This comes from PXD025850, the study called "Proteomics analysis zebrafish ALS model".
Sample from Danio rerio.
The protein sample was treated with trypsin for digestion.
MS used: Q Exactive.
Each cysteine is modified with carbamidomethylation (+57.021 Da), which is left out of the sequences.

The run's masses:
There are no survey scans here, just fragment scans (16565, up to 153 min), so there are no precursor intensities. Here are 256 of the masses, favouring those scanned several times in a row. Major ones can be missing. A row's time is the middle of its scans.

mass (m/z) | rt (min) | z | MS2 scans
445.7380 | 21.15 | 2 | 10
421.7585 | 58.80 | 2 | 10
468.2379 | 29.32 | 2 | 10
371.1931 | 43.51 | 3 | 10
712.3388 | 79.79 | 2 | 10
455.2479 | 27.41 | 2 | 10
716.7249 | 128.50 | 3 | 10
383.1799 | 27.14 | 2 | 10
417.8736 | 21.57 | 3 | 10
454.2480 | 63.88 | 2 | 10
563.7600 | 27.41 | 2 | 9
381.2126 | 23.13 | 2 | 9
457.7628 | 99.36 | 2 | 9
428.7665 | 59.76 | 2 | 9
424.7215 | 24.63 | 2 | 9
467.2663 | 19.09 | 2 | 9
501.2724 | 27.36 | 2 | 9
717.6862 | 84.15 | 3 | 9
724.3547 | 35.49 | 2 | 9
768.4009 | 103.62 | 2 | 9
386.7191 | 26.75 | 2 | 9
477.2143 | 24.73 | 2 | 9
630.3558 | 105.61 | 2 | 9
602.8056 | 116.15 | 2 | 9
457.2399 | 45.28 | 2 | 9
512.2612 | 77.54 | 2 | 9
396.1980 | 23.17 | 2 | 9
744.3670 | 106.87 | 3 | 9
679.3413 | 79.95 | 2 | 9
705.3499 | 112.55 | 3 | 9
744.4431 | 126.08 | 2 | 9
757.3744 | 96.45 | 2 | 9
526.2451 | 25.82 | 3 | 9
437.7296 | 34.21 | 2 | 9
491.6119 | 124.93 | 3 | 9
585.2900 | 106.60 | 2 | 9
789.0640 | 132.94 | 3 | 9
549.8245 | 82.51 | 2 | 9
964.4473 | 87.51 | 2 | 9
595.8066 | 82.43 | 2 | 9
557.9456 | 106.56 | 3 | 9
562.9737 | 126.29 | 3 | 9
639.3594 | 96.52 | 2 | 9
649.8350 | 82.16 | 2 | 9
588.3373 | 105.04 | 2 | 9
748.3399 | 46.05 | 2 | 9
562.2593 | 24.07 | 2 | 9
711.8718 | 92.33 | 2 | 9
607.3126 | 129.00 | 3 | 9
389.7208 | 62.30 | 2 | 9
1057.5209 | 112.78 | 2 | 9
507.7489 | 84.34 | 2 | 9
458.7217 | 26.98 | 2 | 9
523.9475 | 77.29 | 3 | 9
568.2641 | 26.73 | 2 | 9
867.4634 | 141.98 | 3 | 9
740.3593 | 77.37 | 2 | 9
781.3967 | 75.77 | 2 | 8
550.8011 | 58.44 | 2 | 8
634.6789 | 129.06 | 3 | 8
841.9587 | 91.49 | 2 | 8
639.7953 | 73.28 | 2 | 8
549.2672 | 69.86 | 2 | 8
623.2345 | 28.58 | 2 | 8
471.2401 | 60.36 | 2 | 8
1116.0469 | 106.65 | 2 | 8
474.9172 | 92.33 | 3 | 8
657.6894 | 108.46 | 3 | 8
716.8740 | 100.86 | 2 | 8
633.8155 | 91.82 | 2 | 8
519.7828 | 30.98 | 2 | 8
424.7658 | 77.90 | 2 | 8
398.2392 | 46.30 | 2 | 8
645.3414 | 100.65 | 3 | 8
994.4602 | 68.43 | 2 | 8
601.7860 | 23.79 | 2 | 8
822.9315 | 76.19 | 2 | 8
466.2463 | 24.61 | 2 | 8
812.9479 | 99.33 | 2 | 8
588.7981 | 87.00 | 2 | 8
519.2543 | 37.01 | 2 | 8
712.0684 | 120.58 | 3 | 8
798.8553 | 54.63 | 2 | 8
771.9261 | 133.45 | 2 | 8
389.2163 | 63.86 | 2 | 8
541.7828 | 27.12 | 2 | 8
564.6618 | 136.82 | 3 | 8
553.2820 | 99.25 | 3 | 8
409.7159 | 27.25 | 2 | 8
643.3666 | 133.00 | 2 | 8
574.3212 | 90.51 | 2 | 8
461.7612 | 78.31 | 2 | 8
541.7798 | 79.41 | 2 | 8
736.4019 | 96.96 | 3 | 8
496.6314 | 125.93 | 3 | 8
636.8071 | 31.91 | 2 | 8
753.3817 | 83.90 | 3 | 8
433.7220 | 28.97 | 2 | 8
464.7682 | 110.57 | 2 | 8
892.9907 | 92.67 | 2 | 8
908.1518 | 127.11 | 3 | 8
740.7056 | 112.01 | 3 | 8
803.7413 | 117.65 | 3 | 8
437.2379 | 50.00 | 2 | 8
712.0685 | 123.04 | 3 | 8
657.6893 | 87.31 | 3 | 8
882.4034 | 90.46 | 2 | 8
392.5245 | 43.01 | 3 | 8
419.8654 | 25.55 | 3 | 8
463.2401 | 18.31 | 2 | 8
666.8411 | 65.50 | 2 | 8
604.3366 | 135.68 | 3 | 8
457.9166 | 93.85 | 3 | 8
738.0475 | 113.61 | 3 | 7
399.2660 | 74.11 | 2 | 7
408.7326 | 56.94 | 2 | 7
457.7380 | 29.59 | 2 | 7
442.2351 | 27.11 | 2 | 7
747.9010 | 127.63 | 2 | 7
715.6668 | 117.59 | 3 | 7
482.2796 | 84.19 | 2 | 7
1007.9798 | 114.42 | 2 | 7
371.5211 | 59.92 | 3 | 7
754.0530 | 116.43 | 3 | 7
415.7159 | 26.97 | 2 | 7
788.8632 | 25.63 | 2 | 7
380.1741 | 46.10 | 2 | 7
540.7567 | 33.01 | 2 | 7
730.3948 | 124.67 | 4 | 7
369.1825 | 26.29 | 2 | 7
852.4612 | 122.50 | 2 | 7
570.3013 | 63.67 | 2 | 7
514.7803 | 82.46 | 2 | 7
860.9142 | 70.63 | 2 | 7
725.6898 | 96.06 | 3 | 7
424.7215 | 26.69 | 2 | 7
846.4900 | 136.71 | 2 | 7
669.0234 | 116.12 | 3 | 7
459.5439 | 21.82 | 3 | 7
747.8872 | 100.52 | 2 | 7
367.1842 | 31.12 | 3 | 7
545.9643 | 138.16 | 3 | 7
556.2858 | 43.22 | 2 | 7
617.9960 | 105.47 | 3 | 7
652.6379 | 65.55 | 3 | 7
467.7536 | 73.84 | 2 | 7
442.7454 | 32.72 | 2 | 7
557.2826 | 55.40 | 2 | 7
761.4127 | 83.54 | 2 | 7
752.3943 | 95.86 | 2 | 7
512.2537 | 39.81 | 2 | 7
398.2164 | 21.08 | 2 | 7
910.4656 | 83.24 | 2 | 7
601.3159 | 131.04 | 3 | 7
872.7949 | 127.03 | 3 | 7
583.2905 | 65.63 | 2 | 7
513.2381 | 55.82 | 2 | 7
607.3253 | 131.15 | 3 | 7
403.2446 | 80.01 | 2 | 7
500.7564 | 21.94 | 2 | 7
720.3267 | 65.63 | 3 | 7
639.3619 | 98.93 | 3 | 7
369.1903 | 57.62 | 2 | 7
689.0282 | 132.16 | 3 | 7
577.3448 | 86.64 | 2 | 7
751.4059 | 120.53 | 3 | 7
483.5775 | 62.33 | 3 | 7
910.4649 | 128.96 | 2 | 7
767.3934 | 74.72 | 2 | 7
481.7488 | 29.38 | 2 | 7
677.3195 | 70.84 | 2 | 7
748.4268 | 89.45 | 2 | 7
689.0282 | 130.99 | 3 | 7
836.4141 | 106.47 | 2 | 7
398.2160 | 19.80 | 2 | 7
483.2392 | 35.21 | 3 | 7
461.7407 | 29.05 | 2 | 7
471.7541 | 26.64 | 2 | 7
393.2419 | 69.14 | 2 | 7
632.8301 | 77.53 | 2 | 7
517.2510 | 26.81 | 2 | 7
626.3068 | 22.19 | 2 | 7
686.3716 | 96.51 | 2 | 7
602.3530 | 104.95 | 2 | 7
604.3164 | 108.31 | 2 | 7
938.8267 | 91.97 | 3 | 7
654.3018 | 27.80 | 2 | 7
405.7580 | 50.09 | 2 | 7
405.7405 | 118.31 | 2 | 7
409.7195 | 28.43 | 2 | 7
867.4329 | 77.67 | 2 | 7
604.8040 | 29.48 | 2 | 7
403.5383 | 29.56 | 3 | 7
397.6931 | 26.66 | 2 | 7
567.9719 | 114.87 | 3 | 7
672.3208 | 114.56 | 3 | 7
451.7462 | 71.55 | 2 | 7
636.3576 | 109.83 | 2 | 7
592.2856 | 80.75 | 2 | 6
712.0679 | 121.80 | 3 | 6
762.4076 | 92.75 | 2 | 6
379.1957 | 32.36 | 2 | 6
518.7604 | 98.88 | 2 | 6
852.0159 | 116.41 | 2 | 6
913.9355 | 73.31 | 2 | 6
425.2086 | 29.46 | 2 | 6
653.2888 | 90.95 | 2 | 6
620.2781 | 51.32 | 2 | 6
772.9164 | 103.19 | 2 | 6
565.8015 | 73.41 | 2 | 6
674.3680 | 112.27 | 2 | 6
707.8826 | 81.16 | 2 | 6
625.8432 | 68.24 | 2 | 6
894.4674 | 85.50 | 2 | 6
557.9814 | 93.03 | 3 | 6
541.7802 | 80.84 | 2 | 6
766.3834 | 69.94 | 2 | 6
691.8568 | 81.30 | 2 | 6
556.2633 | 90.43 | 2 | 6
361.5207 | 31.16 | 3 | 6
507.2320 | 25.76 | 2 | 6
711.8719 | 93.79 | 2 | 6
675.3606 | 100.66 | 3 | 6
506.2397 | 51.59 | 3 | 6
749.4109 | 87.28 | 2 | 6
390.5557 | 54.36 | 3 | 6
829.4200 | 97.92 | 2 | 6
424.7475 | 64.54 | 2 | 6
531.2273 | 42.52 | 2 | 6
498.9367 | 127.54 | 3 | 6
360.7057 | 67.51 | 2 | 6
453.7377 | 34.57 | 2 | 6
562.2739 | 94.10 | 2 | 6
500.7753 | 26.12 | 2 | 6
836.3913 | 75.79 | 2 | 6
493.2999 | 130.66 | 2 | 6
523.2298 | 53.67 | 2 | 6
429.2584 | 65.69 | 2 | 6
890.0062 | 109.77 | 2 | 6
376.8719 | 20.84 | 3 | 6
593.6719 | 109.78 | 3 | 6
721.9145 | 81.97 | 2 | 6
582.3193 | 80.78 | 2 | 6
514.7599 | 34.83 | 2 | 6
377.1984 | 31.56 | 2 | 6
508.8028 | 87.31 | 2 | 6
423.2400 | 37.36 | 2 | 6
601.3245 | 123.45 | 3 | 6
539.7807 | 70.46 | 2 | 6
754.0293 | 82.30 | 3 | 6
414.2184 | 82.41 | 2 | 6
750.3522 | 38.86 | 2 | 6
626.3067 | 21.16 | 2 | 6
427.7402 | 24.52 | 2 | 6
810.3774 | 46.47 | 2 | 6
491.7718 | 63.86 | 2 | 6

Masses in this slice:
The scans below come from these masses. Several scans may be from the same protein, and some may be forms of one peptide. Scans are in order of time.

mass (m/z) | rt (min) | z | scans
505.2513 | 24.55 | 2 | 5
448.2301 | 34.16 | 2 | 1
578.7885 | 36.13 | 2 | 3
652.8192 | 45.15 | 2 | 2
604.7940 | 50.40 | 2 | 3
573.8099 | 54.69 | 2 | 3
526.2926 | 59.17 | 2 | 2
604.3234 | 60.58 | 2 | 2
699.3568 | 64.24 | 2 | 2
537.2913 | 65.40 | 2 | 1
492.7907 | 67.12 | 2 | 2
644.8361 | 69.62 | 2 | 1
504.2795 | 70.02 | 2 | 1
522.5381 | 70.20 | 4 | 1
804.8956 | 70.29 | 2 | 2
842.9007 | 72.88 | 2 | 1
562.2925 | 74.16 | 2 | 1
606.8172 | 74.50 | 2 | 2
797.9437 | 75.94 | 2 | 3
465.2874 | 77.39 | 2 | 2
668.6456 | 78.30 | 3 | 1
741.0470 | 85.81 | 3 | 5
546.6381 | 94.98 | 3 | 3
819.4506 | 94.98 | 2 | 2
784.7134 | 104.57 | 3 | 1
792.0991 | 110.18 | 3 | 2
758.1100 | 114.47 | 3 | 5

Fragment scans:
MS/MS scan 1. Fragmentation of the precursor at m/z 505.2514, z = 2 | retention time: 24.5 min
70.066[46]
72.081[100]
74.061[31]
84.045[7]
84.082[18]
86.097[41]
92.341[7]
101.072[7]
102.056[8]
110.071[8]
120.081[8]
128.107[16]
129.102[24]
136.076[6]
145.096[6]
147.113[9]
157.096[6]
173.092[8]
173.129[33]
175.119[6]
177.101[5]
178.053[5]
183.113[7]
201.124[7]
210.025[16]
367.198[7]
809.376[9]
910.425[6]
First choice: VTAENQYGK
Certainty: 0.98
From: Titin isoform X1 (ttn.2, A0AC58GHF7)
Annotated peaks: 72.081 -> immonium V; 74.061 -> immonium T; 84.045 -> immonium E-H2O; 84.082 -> immonium K-NH3; 101.072 -> immonium Q; 102.056 -> immonium E; 129.102 -> y1-H2O; 136.076 -> immonium Y; 145.096 -> int(TA-CO); 147.113 -> y1; 173.092 -> int(TA); 173.129 -> a2; 183.113 -> b2-H2O; 201.124 -> b2; 367.198 -> y3; 809.376 -> y7; 910.425 -> y8

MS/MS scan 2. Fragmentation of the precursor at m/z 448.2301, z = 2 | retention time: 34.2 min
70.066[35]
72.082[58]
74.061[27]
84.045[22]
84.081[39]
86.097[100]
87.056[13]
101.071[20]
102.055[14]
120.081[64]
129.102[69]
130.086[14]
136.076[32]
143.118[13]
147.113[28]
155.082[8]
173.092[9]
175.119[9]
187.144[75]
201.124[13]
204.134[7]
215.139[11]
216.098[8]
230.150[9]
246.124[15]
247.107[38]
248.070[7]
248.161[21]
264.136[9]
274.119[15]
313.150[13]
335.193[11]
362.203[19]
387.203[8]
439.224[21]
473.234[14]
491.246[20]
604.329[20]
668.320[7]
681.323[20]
First choice: TLSCVSTK
Certainty: 0.99
From: Titin isoform X1 (ttn.2, A0AC58GHF7)
Annotated peaks: 72.082 -> immonium V; 74.061 -> a1; 84.081 -> immonium K-NH3; 86.097 -> immonium L/I; 129.102 -> y1-H2O; 130.086 -> y1-NH3; 147.113 -> y1; 187.144 -> a2; 201.124 -> int(LS); 215.139 -> b2; 230.150 -> y2-H2O; 248.070 -> int(SC); 248.161 -> y2; 335.193 -> y3; 439.224 -> prec-H2O²⁺; 681.323 -> y6

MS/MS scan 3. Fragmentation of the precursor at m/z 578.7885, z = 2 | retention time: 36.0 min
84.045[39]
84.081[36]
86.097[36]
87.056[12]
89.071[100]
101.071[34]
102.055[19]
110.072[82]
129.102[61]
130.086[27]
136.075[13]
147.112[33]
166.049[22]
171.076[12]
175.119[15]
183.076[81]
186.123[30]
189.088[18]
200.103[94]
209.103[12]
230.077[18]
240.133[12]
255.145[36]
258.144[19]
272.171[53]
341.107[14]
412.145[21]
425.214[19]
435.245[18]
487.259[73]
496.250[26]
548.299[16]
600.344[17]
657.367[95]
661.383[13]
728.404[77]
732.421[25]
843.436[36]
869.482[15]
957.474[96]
First choice: AQNDAGISQPR
Certainty: 0.99
From: Titin isoform X1 (ttn.2, A0AC58GHF7)
Annotated peaks: 84.045 -> immonium Q-NH3; 86.097 -> immonium L/I; 87.056 -> immonium N; 101.071 -> immonium Q; 175.119 -> y1; 183.076 -> b2-NH3; 200.103 -> b2; 230.077 -> int(ND); 240.133 -> int(GIS-H2O); 255.145 -> y2-NH3; 258.144 -> int(GIS); 272.171 -> y2; 412.145 -> b4-NH3; 487.259 -> y4; 600.344 -> y5; 657.367 -> y6; 728.404 -> y7; 843.436 -> y8; 957.474 -> y9

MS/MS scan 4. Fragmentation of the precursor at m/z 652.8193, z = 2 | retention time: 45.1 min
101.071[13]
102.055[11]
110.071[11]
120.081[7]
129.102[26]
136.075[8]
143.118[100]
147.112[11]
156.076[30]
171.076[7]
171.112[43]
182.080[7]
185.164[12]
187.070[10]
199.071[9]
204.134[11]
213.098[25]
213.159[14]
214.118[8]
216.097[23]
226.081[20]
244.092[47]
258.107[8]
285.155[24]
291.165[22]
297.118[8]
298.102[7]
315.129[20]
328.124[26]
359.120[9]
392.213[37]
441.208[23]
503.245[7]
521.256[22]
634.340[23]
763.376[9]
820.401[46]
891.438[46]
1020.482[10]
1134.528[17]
First choice: AVNEAGEIETSGK
Certainty: 0.99
From: Titin isoform X1 (ttn.2, A0AC58GHF7)
Annotated peaks: 102.055 -> immonium E; 129.102 -> y1-H2O; 143.118 -> a2; 147.112 -> y1; 171.112 -> b2; 187.070 -> int(GE); 204.134 -> y2; 214.118 -> int(VN); 216.097 -> int(NE-CO); 226.081 -> int(NE-H2O); 244.092 -> int(NE); 258.107 -> int(EAG); 285.155 -> b3; 291.165 -> y3; 297.118 -> int(NEA-H2O); 315.129 -> int(NEA); 392.213 -> y4; 503.245 -> y5-H2O; 521.256 -> y5; 634.340 -> y6; 763.376 -> y7; 820.401 -> y8; 891.438 -> y9; 1020.482 -> y10; 1134.528 -> y11

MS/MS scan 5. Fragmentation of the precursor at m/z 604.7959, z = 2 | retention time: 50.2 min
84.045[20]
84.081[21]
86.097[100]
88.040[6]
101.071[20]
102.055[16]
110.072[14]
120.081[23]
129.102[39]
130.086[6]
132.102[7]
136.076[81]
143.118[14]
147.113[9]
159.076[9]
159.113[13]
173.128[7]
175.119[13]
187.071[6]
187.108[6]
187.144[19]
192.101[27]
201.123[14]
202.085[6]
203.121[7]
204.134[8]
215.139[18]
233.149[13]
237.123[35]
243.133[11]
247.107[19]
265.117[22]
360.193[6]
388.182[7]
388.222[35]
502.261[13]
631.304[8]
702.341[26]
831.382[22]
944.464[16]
First choice: YTIEAENPSGK
Certainty: 0.99
From: Titin isoform X1 (ttn.2, A0AC58GHF7)
Annotated peaks: 84.045 -> immonium E-H2O; 84.081 -> immonium K-NH3; 86.097 -> immonium L/I; 102.055 -> immonium E; 129.102 -> y1-H2O; 130.086 -> y1-NH3; 136.076 -> immonium Y; 147.113 -> y1; 187.108 -> y2-NH3; 187.144 -> int(TI-CO); 204.134 -> y2; 215.139 -> int(TI); 237.123 -> a2; 243.133 -> int(IE); 247.107 -> b2-H2O; 265.117 -> b2; 360.193 -> b3-H2O; 388.222 -> y4; 502.261 -> y5; 631.304 -> y6; 702.341 -> y7; 831.382 -> y8; 944.464 -> y9

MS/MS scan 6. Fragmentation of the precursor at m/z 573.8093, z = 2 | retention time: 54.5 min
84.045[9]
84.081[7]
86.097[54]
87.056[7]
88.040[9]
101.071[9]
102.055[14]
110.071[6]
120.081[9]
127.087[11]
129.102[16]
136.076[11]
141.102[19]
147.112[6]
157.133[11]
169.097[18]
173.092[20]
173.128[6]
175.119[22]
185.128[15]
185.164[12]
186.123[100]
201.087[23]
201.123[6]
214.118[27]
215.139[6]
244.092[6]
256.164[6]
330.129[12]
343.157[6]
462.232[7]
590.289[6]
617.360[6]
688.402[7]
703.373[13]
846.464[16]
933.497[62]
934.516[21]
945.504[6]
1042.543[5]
First choice: NVSGTATEVIR
Certainty: 0.99
From: Titin isoform X1 (ttn.2, A0AC58GHF7)
Annotated peaks: 84.045 -> immonium E-H2O; 86.097 -> immonium L/I; 87.056 -> a1; 102.055 -> immonium E; 173.092 -> int(TA); 175.119 -> y1; 186.123 -> a2; 214.118 -> b2; 617.360 -> y5; 688.402 -> y6; 846.464 -> y8; 933.497 -> y9

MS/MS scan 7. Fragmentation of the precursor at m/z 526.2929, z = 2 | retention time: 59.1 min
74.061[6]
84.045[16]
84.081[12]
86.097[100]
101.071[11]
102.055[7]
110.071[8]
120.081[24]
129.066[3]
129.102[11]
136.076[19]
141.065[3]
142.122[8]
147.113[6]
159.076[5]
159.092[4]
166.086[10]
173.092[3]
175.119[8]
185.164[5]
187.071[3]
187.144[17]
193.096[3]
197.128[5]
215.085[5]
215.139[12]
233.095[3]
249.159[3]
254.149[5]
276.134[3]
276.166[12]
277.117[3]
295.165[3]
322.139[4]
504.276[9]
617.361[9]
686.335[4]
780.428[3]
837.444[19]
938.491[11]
First choice: ITGYIVETR
Certainty: 0.99
From: Titin isoform X1 (ttn.2, A0AC58GHF7)
Annotated peaks: 74.061 -> immonium T; 84.045 -> immonium E-H2O; 86.097 -> immonium L/I; 102.055 -> immonium E; 136.076 -> immonium Y; 141.065 -> int(TG-H2O); 159.076 -> int(TG); 175.119 -> y1; 187.144 -> a2; 197.128 -> b2-H2O; 215.139 -> b2; 254.149 -> b3-H2O; 276.166 -> y2; 322.139 -> int(TGY); 504.276 -> y4; 617.361 -> y5; 780.428 -> y6; 837.444 -> y7; 938.491 -> y8

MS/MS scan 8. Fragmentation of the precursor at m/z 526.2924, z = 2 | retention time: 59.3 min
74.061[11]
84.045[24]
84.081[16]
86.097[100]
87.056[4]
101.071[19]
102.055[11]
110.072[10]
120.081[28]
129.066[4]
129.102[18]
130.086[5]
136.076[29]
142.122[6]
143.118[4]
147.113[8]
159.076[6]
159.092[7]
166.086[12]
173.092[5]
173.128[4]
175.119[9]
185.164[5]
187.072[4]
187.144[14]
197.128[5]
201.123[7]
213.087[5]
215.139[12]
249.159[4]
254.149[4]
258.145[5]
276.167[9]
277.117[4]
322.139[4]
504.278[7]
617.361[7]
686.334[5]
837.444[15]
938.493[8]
The same precursor as scan 7 and at about the same time. Recurring here: that scan's b2, y1, y2, y4, y5, y7 and y8.
First choice: ITGYIVETR
Certainty: 0.99
From: Titin isoform X1 (ttn.2, A0AC58GHF7)
Annotated peaks: 74.061 -> immonium T; 84.045 -> immonium E-H2O; 86.097 -> immonium L/I; 102.055 -> immonium E; 136.076 -> immonium Y; 159.076 -> int(TG); 175.119 -> y1; 187.144 -> a2; 197.128 -> b2-H2O; 215.139 -> b2; 254.149 -> b3-H2O; 276.167 -> y2; 322.139 -> int(TGY); 504.278 -> y4; 617.361 -> y5; 837.444 -> y7; 938.493 -> y8

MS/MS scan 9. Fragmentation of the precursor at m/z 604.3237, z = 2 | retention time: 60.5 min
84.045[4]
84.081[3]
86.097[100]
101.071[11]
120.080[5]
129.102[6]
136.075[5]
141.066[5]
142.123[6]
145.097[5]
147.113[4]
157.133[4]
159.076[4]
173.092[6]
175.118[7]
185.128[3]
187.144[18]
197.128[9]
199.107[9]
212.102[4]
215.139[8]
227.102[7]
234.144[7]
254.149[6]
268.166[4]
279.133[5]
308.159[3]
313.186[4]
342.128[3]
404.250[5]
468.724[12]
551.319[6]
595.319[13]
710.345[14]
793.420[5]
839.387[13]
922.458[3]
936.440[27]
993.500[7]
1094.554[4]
First choice: ITAENQFGISK
Certainty: 0.90
From: Titin isoform X1 (ttn.2, A0AC58GHF7)
Annotated peaks: 84.045 -> immonium E-H2O; 84.081 -> immonium K-NH3; 86.097 -> immonium L/I; 101.071 -> immonium Q; 120.080 -> immonium F; 129.102 -> y1-H2O; 145.097 -> int(TA-CO); 147.113 -> y1; 173.092 -> int(TA); 187.144 -> a2; 197.128 -> b2-H2O; 215.139 -> b2; 234.144 -> y2; 268.166 -> b3-H2O; 404.250 -> y4; 551.319 -> y5; 595.319 -> prec-H2O²⁺; 793.420 -> y7; 922.458 -> y8; 993.500 -> y9; 1094.554 -> y10

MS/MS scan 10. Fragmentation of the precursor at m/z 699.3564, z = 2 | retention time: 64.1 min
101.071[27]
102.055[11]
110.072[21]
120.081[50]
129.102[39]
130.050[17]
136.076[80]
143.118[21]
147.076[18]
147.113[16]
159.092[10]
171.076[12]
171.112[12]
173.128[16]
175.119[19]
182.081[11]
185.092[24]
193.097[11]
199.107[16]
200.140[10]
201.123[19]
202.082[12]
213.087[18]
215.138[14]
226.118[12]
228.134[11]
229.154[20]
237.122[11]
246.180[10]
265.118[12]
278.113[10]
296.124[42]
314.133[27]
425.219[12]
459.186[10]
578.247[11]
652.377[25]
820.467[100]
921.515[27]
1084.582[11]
First choice: DPTYTPAPPSVPR
Certainty: 0.99
From: Titin isoform X1 (ttn.2, A0AC58GHF7)
Annotated peaks: 136.076 -> immonium Y; 171.112 -> int(PT-CO); 175.119 -> y1; 185.092 -> a2; 199.107 -> int(PT); 213.087 -> b2; 237.122 -> int(TY-CO); 265.118 -> int(TY); 296.124 -> b3-H2O; 314.133 -> b3; 459.186 -> b4-H2O; 578.247 -> b5; 652.377 -> y6; 820.467 -> y8; 921.515 -> y9; 1084.582 -> y10

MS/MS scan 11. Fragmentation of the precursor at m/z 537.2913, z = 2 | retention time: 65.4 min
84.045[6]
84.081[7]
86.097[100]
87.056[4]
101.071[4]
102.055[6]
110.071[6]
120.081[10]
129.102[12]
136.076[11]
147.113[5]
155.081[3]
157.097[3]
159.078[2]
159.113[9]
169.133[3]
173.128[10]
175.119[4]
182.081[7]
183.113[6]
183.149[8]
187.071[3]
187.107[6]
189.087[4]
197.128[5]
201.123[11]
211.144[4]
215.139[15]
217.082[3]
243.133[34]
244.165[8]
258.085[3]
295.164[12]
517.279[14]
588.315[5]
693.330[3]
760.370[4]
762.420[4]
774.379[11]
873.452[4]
First choice: LSVGEAPCLK
Certainty: 0.90
From: Titin isoform X1 (ttn.2, A0AC58GHF7)
Annotated peaks: 84.045 -> immonium E-H2O; 84.081 -> immonium K-NH3; 86.097 -> immonium L/I; 102.055 -> immonium E; 129.102 -> y1-H2O; 147.113 -> y1; 157.097 -> int(VG); 159.113 -> int(SV-CO); 173.128 -> a2; 183.113 -> b2-H2O; 187.071 -> int(GE); 187.107 -> int(SV); 201.123 -> b2; 517.279 -> y4; 588.315 -> y5; 774.379 -> y7; 873.452 -> y8

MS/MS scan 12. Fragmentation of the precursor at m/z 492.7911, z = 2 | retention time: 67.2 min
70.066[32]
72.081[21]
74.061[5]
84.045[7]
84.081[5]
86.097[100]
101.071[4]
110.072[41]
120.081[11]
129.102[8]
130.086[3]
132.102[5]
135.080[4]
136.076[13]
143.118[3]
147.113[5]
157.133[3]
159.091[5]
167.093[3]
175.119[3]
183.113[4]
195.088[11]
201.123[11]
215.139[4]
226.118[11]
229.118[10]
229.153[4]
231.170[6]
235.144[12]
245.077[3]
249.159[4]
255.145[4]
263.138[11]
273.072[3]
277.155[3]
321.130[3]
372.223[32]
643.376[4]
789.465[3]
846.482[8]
First choice: IDLTGIPQK
Certainty: 0.99
From: Titin isoform X1 (ttn.2, A0AC58GHF7)
Annotated peaks: 70.066 -> immonium P; 74.061 -> immonium T; 84.045 -> immonium Q-NH3; 84.081 -> immonium K-NH3; 86.097 -> immonium L/I; 101.071 -> immonium Q; 129.102 -> y1-H2O; 130.086 -> y1-NH3; 147.113 -> y1; 201.123 -> a2; 215.139 -> int(LT); 226.118 -> int(PQ); 229.118 -> b2; 372.223 -> y3; 643.376 -> y6

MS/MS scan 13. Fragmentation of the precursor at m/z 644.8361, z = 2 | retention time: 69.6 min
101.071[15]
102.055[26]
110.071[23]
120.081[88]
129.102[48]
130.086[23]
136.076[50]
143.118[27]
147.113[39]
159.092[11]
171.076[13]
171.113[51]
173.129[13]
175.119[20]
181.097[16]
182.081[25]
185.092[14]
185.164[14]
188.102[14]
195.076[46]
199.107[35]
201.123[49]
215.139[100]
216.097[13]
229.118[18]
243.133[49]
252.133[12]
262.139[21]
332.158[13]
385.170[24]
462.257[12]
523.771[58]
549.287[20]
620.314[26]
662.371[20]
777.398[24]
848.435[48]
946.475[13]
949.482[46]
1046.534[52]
First choice: IEPTADLSSIDK
Certainty: 0.99
From: Titin isoform X1 (ttn.2, A0AC58GHF7)
Annotated peaks: 102.055 -> immonium E; 129.102 -> y1-H2O; 130.086 -> y1-NH3; 147.113 -> y1; 171.113 -> int(PT-CO); 173.129 -> int(LS-CO); 181.097 -> int(PT-H2O); 199.107 -> int(PT); 201.123 -> int(LS); 215.139 -> a2; 229.118 -> int(DL); 243.133 -> b2; 262.139 -> y2; 385.170 -> int(PTAD); 462.257 -> y4; 523.771 -> y10²⁺; 549.287 -> y5; 662.371 -> y6; 777.398 -> y7; 848.435 -> y8; 949.482 -> y9; 1046.534 -> y10

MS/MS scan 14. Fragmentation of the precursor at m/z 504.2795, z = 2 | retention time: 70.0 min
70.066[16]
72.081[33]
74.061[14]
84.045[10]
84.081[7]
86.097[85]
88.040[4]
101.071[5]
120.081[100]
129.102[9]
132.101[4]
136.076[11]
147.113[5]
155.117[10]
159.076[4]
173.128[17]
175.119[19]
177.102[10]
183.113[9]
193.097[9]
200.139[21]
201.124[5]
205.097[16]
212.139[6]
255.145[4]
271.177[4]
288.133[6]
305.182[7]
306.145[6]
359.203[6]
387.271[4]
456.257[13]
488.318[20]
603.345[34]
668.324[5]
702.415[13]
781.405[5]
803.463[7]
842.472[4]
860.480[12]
First choice: FGTVDTVLR
Certainty: 0.99
From: Titin isoform X1 (ttn.2, A0AC58GHF7)
Annotated peaks: 72.081 -> immonium V; 74.061 -> immonium T; 86.097 -> immonium L/I; 88.040 -> immonium D; 120.081 -> immonium F; 159.076 -> int(GT); 173.128 -> int(TV-CO); 175.119 -> y1; 177.102 -> a2; 183.113 -> int(TV-H2O); 201.124 -> int(TV); 205.097 -> b2; 271.177 -> y2-NH3; 288.133 -> b3-H2O; 306.145 -> b3; 387.271 -> y3; 488.318 -> y4; 603.345 -> y5; 702.415 -> y6; 803.463 -> y7; 842.472 -> y8-H2O; 860.480 -> y8

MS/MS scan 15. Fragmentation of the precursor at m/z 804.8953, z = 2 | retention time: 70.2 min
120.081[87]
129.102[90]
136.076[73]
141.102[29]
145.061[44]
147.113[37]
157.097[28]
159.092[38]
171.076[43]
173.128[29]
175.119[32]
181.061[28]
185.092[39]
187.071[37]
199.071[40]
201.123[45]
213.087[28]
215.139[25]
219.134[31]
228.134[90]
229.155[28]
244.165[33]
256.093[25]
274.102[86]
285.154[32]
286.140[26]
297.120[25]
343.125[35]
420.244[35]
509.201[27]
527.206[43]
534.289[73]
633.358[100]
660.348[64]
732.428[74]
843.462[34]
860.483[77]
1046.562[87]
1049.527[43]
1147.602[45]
First choice: ESGSTTWQVVNSSVK
Certainty: 0.99
From: Titin isoform X1 (ttn.2, A0AC58GHF7)
Annotated peaks: 129.102 -> y1-H2O; 145.061 -> int(SG); 147.113 -> y1; 159.092 -> immonium W; 199.071 -> b2-H2O; 228.134 -> int(QV); 229.155 -> y2-NH3; 256.093 -> b3-H2O; 274.102 -> b3; 343.125 -> b4-H2O; 420.244 -> y4; 534.289 -> y5; 633.358 -> y6; 732.428 -> y7; 843.462 -> y8-NH3; 860.483 -> y8; 1046.562 -> y9; 1147.602 -> y10

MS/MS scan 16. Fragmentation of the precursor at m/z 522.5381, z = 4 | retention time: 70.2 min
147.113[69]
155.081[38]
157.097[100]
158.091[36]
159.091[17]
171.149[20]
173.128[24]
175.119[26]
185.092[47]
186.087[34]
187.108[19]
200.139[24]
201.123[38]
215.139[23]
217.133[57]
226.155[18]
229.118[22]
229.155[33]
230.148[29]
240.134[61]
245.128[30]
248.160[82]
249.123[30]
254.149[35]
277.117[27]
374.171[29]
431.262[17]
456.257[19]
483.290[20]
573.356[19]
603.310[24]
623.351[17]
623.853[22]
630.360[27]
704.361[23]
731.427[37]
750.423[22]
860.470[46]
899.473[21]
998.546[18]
First choice: SPFEKPGVPQRPFVSSVTK
Certainty: 0.60
From: Titin isoform X1 (ttn.2, A0AC58GHF7), if the peptide is right
Annotated peaks: 147.113 -> y1; 157.097 -> a2; 185.092 -> b2; 230.148 -> y2-H2O; 248.160 -> y2; 254.149 -> int(PGV); 374.171 -> int(PFE); 623.351 -> y11²⁺; 623.853 -> y11²⁺ 13C

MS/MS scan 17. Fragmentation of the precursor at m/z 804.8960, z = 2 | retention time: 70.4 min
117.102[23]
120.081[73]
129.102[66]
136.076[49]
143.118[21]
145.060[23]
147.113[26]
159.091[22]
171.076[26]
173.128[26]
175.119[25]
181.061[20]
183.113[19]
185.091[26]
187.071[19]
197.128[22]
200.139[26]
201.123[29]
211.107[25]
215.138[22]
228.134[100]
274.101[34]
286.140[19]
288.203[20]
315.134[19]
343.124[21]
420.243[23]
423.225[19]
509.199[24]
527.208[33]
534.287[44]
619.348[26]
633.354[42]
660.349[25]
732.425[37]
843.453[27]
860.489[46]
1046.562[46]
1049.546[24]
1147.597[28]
Same precursor as scan 15 and at about the same time. The peaks in common include that scan's y1, y4, y5, y6, y7, y8, y9 and y10.
First choice: ESGSTTWQVVNSSVK
Certainty: 0.99
From: Titin isoform X1 (ttn.2, A0AC58GHF7)
Annotated peaks: 129.102 -> y1-H2O; 147.113 -> y1; 159.091 -> immonium W; 274.101 -> b3; 343.124 -> b4-H2O; 420.243 -> y4; 534.287 -> y5; 633.354 -> y6; 732.425 -> y7; 843.453 -> y8-NH3; 860.489 -> y8; 1046.562 -> y9; 1147.597 -> y10

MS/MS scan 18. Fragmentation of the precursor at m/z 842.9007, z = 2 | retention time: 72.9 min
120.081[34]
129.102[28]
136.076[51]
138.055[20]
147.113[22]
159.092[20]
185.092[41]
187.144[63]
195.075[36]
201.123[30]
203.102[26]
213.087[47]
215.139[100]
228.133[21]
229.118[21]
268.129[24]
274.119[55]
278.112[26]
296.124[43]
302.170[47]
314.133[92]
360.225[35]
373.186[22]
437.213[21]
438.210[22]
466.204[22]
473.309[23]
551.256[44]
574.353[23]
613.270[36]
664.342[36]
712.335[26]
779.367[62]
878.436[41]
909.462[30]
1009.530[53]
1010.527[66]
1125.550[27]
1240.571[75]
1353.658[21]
First choice: ETTIDDTGDYTLNVK
Certainty: 0.99
From: Titin isoform X1 (ttn.2, A0AC58GHF7)
Annotated peaks: 129.102 -> y1-H2O; 136.076 -> immonium Y; 147.113 -> y1; 203.102 -> a2; 213.087 -> b2-H2O; 314.133 -> b3-H2O; 360.225 -> y3; 473.309 -> y4; 574.353 -> y5; 909.462 -> y8; 1010.527 -> y9; 1125.550 -> y10; 1240.571 -> y11; 1353.658 -> y12

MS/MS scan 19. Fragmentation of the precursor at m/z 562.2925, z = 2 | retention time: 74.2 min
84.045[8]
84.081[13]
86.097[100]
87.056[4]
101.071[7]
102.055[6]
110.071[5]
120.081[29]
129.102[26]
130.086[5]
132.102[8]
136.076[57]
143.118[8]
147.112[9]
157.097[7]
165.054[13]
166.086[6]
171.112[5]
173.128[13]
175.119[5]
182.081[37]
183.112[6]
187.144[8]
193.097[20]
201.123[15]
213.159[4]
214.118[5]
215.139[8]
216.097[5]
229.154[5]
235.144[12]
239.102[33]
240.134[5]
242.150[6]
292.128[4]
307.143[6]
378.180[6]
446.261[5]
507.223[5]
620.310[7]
First choice: LSGFVIEACK
Certainty: 0.99
From: Titin isoform X1 (ttn.2, A0AC58GHF7)
Annotated peaks: 84.045 -> immonium E-H2O; 84.081 -> immonium K-NH3; 86.097 -> immonium L/I; 102.055 -> immonium E; 120.081 -> immonium F; 129.102 -> y1-H2O; 130.086 -> y1-NH3; 147.112 -> y1; 173.128 -> a2; 183.112 -> b2-H2O; 201.123 -> b2; 240.134 -> b3-H2O; 292.128 -> int(SGF); 307.143 -> y2; 378.180 -> y3; 507.223 -> y4; 620.310 -> y5

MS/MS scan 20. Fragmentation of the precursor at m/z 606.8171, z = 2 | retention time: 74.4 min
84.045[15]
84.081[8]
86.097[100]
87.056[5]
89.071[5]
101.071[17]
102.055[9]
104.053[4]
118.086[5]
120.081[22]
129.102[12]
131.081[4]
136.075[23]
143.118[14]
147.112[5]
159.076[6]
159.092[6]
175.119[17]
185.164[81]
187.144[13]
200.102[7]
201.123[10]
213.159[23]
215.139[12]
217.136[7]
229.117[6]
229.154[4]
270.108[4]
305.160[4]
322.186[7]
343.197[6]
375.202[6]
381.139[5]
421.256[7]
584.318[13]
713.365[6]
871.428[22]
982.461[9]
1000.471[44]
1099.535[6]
First choice: LVEGTEYVFR
Certainty: 0.99
From: Titin isoform X1 (ttn.2, A0AC58GHF7)
Annotated peaks: 84.045 -> immonium E-H2O; 86.097 -> immonium L/I; 102.055 -> immonium E; 120.081 -> immonium F; 131.081 -> int(GT-CO); 136.075 -> immonium Y; 159.076 -> int(GT); 175.119 -> y1; 185.164 -> a2; 201.123 -> int(VE-CO); 213.159 -> b2; 229.117 -> int(VE); 305.160 -> y2-NH3; 322.186 -> y2; 421.256 -> y3; 584.318 -> y4; 713.365 -> y5; 871.428 -> y7; 982.461 -> y8-H2O; 1000.471 -> y8; 1099.535 -> y9

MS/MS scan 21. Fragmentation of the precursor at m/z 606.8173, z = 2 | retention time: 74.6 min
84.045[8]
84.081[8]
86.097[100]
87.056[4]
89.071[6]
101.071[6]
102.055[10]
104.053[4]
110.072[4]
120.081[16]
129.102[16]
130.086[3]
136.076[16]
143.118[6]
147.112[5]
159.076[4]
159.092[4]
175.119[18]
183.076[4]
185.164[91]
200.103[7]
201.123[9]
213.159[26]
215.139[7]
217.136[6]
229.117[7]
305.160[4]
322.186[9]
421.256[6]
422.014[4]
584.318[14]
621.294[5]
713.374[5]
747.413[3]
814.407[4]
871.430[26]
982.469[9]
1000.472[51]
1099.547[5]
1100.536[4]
Same precursor as scan 20 and at about the same time. Shared peaks include that scan's b2, y1, y2, y3, y4, y7, y8 and y9.
First choice: LVEGTEYVFR
Certainty: 0.99
From: Titin isoform X1 (ttn.2, A0AC58GHF7)
Annotated peaks: 84.045 -> immonium E-H2O; 86.097 -> immonium L/I; 102.055 -> immonium E; 120.081 -> immonium F; 136.076 -> immonium Y; 159.076 -> int(GT); 175.119 -> y1; 185.164 -> a2; 201.123 -> int(VE-CO); 213.159 -> b2; 229.117 -> int(VE); 305.160 -> y2-NH3; 322.186 -> y2; 421.256 -> y3; 584.318 -> y4; 814.407 -> y6; 871.430 -> y7; 982.469 -> y8-H2O; 1000.472 -> y8; 1099.547 -> y9

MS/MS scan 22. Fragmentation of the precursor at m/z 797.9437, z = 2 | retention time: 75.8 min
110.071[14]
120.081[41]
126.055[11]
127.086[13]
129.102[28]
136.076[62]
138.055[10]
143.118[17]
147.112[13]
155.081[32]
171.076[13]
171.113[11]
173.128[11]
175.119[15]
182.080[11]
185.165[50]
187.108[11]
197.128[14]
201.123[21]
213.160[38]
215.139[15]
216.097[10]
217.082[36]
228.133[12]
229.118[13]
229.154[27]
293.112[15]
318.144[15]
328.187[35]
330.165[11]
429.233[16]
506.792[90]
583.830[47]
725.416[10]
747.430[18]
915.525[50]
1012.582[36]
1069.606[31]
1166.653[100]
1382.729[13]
First choice: VLDTPGPPAGTITISR
Certainty: 0.99
From: Titin isoform X1 (ttn.2, A0AC58GHF7)
Annotated peaks: 127.086 -> int(PG-CO); 155.081 -> int(PG); 173.128 -> int(IS-CO); 175.119 -> y1; 185.165 -> a2; 197.128 -> int(TI-H2O); 201.123 -> int(IS); 213.160 -> b2; 215.139 -> int(TI); 217.082 -> int(DT); 229.118 -> int(LD); 328.187 -> b3; 330.165 -> int(LDT); 429.233 -> b4; 506.792 -> y10²⁺; 583.830 -> y12²⁺; 747.430 -> y7; 915.525 -> y9; 1012.582 -> y10; 1069.606 -> y11; 1166.653 -> y12; 1382.729 -> y14

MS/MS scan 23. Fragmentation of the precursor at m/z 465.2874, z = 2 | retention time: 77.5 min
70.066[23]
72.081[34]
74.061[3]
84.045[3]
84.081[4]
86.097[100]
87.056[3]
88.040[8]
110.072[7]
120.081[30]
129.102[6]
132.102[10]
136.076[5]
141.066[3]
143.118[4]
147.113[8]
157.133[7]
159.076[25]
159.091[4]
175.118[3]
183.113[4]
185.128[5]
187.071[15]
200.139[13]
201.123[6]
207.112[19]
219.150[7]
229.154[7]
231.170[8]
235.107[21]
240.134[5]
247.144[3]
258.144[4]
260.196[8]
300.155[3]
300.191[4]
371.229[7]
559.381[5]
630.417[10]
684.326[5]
First choice: DALASVIIK
Certainty: 0.99
From: Titin isoform X1 (ttn.2, A0AC58GHF7)
Annotated peaks: 72.081 -> immonium V; 84.081 -> immonium K-NH3; 86.097 -> immonium L/I; 88.040 -> a1; 129.102 -> y1-H2O; 147.113 -> y1; 157.133 -> int(AL-CO); 159.076 -> a2; 185.128 -> int(AL); 187.071 -> b2; 240.134 -> int(ASV-H2O); 258.144 -> int(ASV); 260.196 -> y2; 300.155 -> b3; 300.191 -> int(SVI); 371.229 -> int(LASV); 559.381 -> y5; 630.417 -> y6

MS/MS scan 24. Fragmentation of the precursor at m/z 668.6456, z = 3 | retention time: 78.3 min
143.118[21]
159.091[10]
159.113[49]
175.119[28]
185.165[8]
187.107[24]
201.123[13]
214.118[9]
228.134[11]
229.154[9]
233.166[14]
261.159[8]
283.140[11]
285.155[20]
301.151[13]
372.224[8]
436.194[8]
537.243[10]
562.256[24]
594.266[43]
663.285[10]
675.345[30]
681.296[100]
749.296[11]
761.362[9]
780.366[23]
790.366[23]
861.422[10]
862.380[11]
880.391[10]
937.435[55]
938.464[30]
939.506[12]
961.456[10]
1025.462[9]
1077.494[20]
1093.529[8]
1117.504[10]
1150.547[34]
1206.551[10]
First choice: EGEQWHLVSSAVSGTTCR
Certainty: 0.90
From: Titin isoform X1 (ttn.2, A0AC58GHF7)
Annotated peaks: 159.091 -> immonium W; 175.119 -> y1; 436.194 -> y3; 537.243 -> y4; 594.266 -> y5; 663.285 -> y6-H2O; 681.296 -> y6; 749.296 -> b6-H2O; 780.366 -> y7; 862.380 -> b7-H2O; 880.391 -> b7; 961.456 -> b8-H2O; 1025.462 -> y10; 1206.551 -> b11-H2O

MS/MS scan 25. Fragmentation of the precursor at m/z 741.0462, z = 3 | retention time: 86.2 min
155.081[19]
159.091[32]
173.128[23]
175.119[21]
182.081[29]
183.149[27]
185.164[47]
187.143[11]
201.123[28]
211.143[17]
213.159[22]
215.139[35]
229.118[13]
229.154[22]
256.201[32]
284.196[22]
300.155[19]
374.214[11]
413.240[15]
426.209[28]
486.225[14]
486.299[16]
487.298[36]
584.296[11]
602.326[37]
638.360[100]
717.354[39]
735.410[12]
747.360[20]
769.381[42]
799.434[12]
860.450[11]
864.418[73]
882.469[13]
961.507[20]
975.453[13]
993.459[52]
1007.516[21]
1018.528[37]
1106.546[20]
First choice: VIGRPDPPEGPLEFDDIQAR
Certainty: 0.99
From: Titin isoform X1 (ttn.2, A0AC58GHF7)
Annotated peaks: 155.081 -> int(GP); 175.119 -> y1; 183.149 -> int(PL-CO); 185.164 -> a2; 201.123 -> int(DI-CO); 211.143 -> int(PL); 213.159 -> b2; 229.118 -> int(DI); 374.214 -> y3; 426.209 -> int(GRPD); 487.298 -> y4; 602.326 -> y5; 638.360 -> b6; 717.354 -> y6; 735.410 -> b7; 864.418 -> y7; 961.507 -> b9; 975.453 -> y8-H2O; 993.459 -> y8; 1018.528 -> b10; 1106.546 -> y9

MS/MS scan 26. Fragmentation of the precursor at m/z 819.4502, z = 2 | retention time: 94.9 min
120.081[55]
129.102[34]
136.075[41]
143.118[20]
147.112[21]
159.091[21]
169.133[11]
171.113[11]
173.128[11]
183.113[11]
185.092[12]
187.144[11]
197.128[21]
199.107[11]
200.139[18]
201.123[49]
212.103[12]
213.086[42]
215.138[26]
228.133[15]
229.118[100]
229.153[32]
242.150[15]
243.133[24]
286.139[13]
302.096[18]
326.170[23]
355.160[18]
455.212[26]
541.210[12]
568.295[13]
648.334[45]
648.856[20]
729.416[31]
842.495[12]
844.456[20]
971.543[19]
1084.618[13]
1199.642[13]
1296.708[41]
First choice: VEIPDIELPDELKK
Certainty: 0.99
From: Titin isoform X1 (ttn.2, A0AC58GHF7)
Annotated peaks: 129.102 -> y1-H2O; 147.112 -> y1; 201.123 -> a2; 229.118 -> b2; 326.170 -> int(IPD); 455.212 -> int(EIPD); 568.295 -> int(PDIEL); 648.856 -> y11²⁺; 729.416 -> y6; 842.495 -> y7; 971.543 -> y8; 1084.618 -> y9; 1199.642 -> y10; 1296.708 -> y11

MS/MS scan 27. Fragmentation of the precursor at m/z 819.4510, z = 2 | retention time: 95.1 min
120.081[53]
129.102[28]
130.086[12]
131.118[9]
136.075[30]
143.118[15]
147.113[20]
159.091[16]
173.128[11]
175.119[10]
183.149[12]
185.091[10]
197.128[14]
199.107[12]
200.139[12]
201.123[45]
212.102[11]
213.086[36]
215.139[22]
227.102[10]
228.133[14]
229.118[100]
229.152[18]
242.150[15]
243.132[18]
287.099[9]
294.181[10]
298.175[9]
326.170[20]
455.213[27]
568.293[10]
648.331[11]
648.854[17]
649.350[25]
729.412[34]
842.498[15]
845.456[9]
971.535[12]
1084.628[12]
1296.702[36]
Same precursor as scan 26 and at about the same time. Recurring here: scan 26's b2, y1, y6, y7, y8, y9, y11 and y11²⁺.
First choice: VEIPDIELPDELKK
Certainty: 0.99
From: Titin isoform X1 (ttn.2, A0AC58GHF7)
Annotated peaks: 129.102 -> y1-H2O; 130.086 -> y1-NH3; 147.113 -> y1; 185.091 -> int(PD-CO); 201.123 -> a2; 213.086 -> int(PD); 215.139 -> int(EI-CO); 229.118 -> b2; 243.132 -> int(EI); 326.170 -> int(IPD); 455.213 -> int(EIPD); 568.293 -> int(PDIEL); 648.854 -> y11²⁺; 649.350 -> b6-H2O; 729.412 -> y6; 842.498 -> y7; 971.535 -> y8; 1084.628 -> y9; 1296.702 -> y11

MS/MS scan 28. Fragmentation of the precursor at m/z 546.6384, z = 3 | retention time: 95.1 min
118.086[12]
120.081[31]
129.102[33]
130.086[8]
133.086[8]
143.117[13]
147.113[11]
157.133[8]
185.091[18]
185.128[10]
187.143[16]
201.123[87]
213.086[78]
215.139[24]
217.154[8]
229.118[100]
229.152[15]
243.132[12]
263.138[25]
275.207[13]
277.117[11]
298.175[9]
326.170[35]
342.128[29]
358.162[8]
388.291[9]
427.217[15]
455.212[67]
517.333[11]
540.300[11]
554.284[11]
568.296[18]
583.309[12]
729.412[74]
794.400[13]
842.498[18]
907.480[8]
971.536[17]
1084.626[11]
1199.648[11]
Same neutral mass as scan 27, in a different charge state and at about the same time. Shared peaks include that scan's b2, y1, y6, y7, y8 and y9.
First choice: VEIPDIELPDELKK
Certainty: 0.99
From: Titin isoform X1 (ttn.2, A0AC58GHF7)
Annotated peaks: 129.102 -> y1-H2O; 130.086 -> y1-NH3; 147.113 -> y1; 185.091 -> int(PD-CO); 201.123 -> a2; 213.086 -> int(PD); 215.139 -> int(EI-CO); 229.118 -> b2; 243.132 -> int(EI); 275.207 -> y2; 326.170 -> int(IPD); 342.128 -> int(PDE); 358.162 -> int(DIE); 388.291 -> y3; 455.212 -> int(EIPD); 517.333 -> y4; 554.284 -> b5; 568.296 -> int(PDIEL); 583.309 -> int(PDELK); 729.412 -> y6; 842.498 -> y7; 971.536 -> y8; 1084.626 -> y9; 1199.648 -> y10

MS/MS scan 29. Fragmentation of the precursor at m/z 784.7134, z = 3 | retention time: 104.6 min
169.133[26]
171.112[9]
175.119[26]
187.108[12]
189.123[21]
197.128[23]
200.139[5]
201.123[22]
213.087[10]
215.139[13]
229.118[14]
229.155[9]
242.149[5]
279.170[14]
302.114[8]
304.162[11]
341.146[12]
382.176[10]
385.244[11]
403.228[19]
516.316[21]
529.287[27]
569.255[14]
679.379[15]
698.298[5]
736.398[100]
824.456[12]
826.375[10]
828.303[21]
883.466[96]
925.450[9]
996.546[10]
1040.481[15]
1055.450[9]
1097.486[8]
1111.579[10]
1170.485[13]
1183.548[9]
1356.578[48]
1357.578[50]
First choice: VSWRPPSDDGGSDIFGYIVER
Certainty: 0.99
From: Titin isoform X1 (ttn.2, A0AC58GHF7)
Annotated peaks: 175.119 -> y1; 187.108 -> b2; 201.123 -> int(DI-CO); 229.118 -> int(DI); 304.162 -> y2; 403.228 -> y3; 516.316 -> y4; 529.287 -> b4; 569.255 -> b11-NH3²⁺; 679.379 -> y5; 736.398 -> y6; 883.466 -> y7; 925.450 -> b8; 996.546 -> y8; 1040.481 -> b9; 1097.486 -> b10; 1111.579 -> y9; 1356.578 -> b13; 1357.578 -> b13 13C

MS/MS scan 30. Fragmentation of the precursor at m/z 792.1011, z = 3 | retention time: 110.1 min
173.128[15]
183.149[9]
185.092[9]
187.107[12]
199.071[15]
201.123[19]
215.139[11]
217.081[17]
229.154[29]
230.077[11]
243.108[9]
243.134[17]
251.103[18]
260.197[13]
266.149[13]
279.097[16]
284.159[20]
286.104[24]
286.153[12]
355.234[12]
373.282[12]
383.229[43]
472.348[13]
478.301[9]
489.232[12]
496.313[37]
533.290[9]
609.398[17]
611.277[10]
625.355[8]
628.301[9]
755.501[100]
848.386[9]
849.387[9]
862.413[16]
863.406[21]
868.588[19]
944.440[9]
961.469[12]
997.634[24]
First choice: VSAQNQYGISESLEIPSVVIIK
Certainty: 0.90
From: Titin isoform X1 (ttn.2, A0AC58GHF7)
Annotated peaks: 187.107 -> b2; 260.197 -> y2; 266.149 -> int(PSV-H2O); 284.159 -> int(PSV); 373.282 -> y3; 383.229 -> int(PSVV); 472.348 -> y4; 496.313 -> int(PSVVI); 609.398 -> int(PSVVII); 611.277 -> b6-NH3; 628.301 -> b6; 755.501 -> y7; 848.386 -> b8; 849.387 -> b8 13C; 868.588 -> y8; 944.440 -> b9-NH3; 961.469 -> b9; 997.634 -> y9

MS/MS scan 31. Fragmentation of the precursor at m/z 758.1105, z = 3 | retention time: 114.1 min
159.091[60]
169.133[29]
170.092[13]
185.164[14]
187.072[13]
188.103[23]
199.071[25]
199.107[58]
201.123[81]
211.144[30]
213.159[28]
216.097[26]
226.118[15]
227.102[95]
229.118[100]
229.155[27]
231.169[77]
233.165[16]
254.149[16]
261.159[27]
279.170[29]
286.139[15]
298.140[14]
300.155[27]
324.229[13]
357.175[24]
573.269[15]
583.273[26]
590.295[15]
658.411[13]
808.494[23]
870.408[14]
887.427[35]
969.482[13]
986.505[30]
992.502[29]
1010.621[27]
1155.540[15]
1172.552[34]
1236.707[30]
First choice: VEIQDKPLLPEGPVVVDALLK
Certainty: 0.60
From: Titin isoform X1 (ttn.2, A0AC58GHF7), if the peptide is right
Annotated peaks: 201.123 -> a2; 229.118 -> b2; 254.149 -> int(GPV); 286.139 -> int(VDA); 300.155 -> int(DAL); 324.229 -> int(PLL); 357.175 -> int(IQD); 658.411 -> y6; 1010.621 -> y10; 1236.707 -> y12

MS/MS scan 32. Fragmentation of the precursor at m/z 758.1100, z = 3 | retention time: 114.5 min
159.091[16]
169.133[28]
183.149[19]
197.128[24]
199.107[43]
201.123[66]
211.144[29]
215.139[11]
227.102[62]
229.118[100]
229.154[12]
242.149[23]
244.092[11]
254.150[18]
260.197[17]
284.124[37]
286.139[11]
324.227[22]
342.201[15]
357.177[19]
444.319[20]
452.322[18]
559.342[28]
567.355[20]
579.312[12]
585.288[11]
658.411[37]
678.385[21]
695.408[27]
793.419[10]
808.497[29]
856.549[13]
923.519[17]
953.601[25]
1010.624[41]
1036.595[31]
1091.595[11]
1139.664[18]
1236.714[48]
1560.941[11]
First choice: VEIQDKPLLPEGPVVVDALLK
Certainty: 0.99
From: Titin isoform X1 (ttn.2, A0AC58GHF7)
Annotated peaks: 169.133 -> int(PV-CO); 183.149 -> int(PL-CO); 197.128 -> int(PV); 199.107 -> int(PE-CO); 201.123 -> a2; 211.144 -> int(PL); 227.102 -> int(PE); 229.118 -> b2; 242.149 -> int(IQ); 244.092 -> int(QD); 254.150 -> int(GPV); 260.197 -> y2; 284.124 -> int(PEG); 286.139 -> int(VDA); 324.227 -> int(PLL); 342.201 -> b3; 357.177 -> int(IQD); 444.319 -> y4; 452.322 -> int(KPLL); 559.342 -> y5; 579.312 -> int(PEGPVV); 585.288 -> b5; 658.411 -> y6; 856.549 -> y8; 923.519 -> b8; 953.601 -> y9; 1010.624 -> y10; 1036.595 -> b9; 1139.664 -> y11; 1236.714 -> y12

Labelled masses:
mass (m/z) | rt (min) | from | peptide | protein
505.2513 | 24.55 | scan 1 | VTAENQYGK | ttn.2
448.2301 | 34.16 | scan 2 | TLSCVSTK | ttn.2
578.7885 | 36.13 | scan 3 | AQNDAGISQPR | ttn.2
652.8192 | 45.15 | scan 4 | AVNEAGEIETSGK | ttn.2
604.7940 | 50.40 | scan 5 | YTIEAENPSGK | ttn.2
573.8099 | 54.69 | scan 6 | NVSGTATEVIR | ttn.2
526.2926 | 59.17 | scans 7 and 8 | ITGYIVETR | ttn.2
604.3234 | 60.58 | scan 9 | ITAENQFGISK | ttn.2
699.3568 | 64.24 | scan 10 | DPTYTPAPPSVPR | ttn.2
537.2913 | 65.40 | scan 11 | LSVGEAPCLK | ttn.2
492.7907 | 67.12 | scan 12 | IDLTGIPQK | ttn.2
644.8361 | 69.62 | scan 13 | IEPTADLSSIDK | ttn.2
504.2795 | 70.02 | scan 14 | FGTVDTVLR | ttn.2
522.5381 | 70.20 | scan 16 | SPFEKPGVPQRPFVSSVTK (uncertain) | ttn.2, if the peptide is right
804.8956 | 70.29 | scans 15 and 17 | ESGSTTWQVVNSSVK | ttn.2
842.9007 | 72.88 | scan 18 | ETTIDDTGDYTLNVK | ttn.2
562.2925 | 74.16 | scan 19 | LSGFVIEACK | ttn.2
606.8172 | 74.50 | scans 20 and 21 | LVEGTEYVFR | ttn.2
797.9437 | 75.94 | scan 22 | VLDTPGPPAGTITISR | ttn.2
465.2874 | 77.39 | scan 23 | DALASVIIK | ttn.2
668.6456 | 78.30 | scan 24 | EGEQWHLVSSAVSGTTCR | ttn.2
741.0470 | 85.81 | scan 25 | VIGRPDPPEGPLEFDDIQAR | ttn.2
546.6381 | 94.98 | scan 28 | VEIPDIELPDELKK | ttn.2
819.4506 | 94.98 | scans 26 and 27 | VEIPDIELPDELKK | ttn.2
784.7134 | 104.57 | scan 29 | VSWRPPSDDGGSDIFGYIVER | ttn.2
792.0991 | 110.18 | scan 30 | VSAQNQYGISESLEIPSVVIIK | ttn.2
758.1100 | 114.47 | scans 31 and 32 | VEIQDKPLLPEGPVVVDALLK | ttn.2

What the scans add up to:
- Scans 1, 2, 3, 4, 5, 6, 7, 8, 9, 10, 11, 12, 13, 14, 15, 17, 18, 19, 20, 21, 22, 23, 24, 25, 26, 27, 28, 29, 30 and 32: 25 peptides of Titin isoform X1 (ttn.2, A0AC58GHF7). These scans cover residues 27217-27225, 27272-27280, 27315-27334, 27338-27349, 27477-27491, 27832-27847, 27892-27899, 28033-28045, 28136-28149, 28210-28220, 28361-28370, 28433-28441, 28496-28521, 28592-28601, 28920-28939, 28943-28963, 28998-29008, 29223-29232, 29303-29315, 29404-29433, 29463-29480 and 29494-29515 of its 31820 residues. Scans 16 and 31 may belong here too.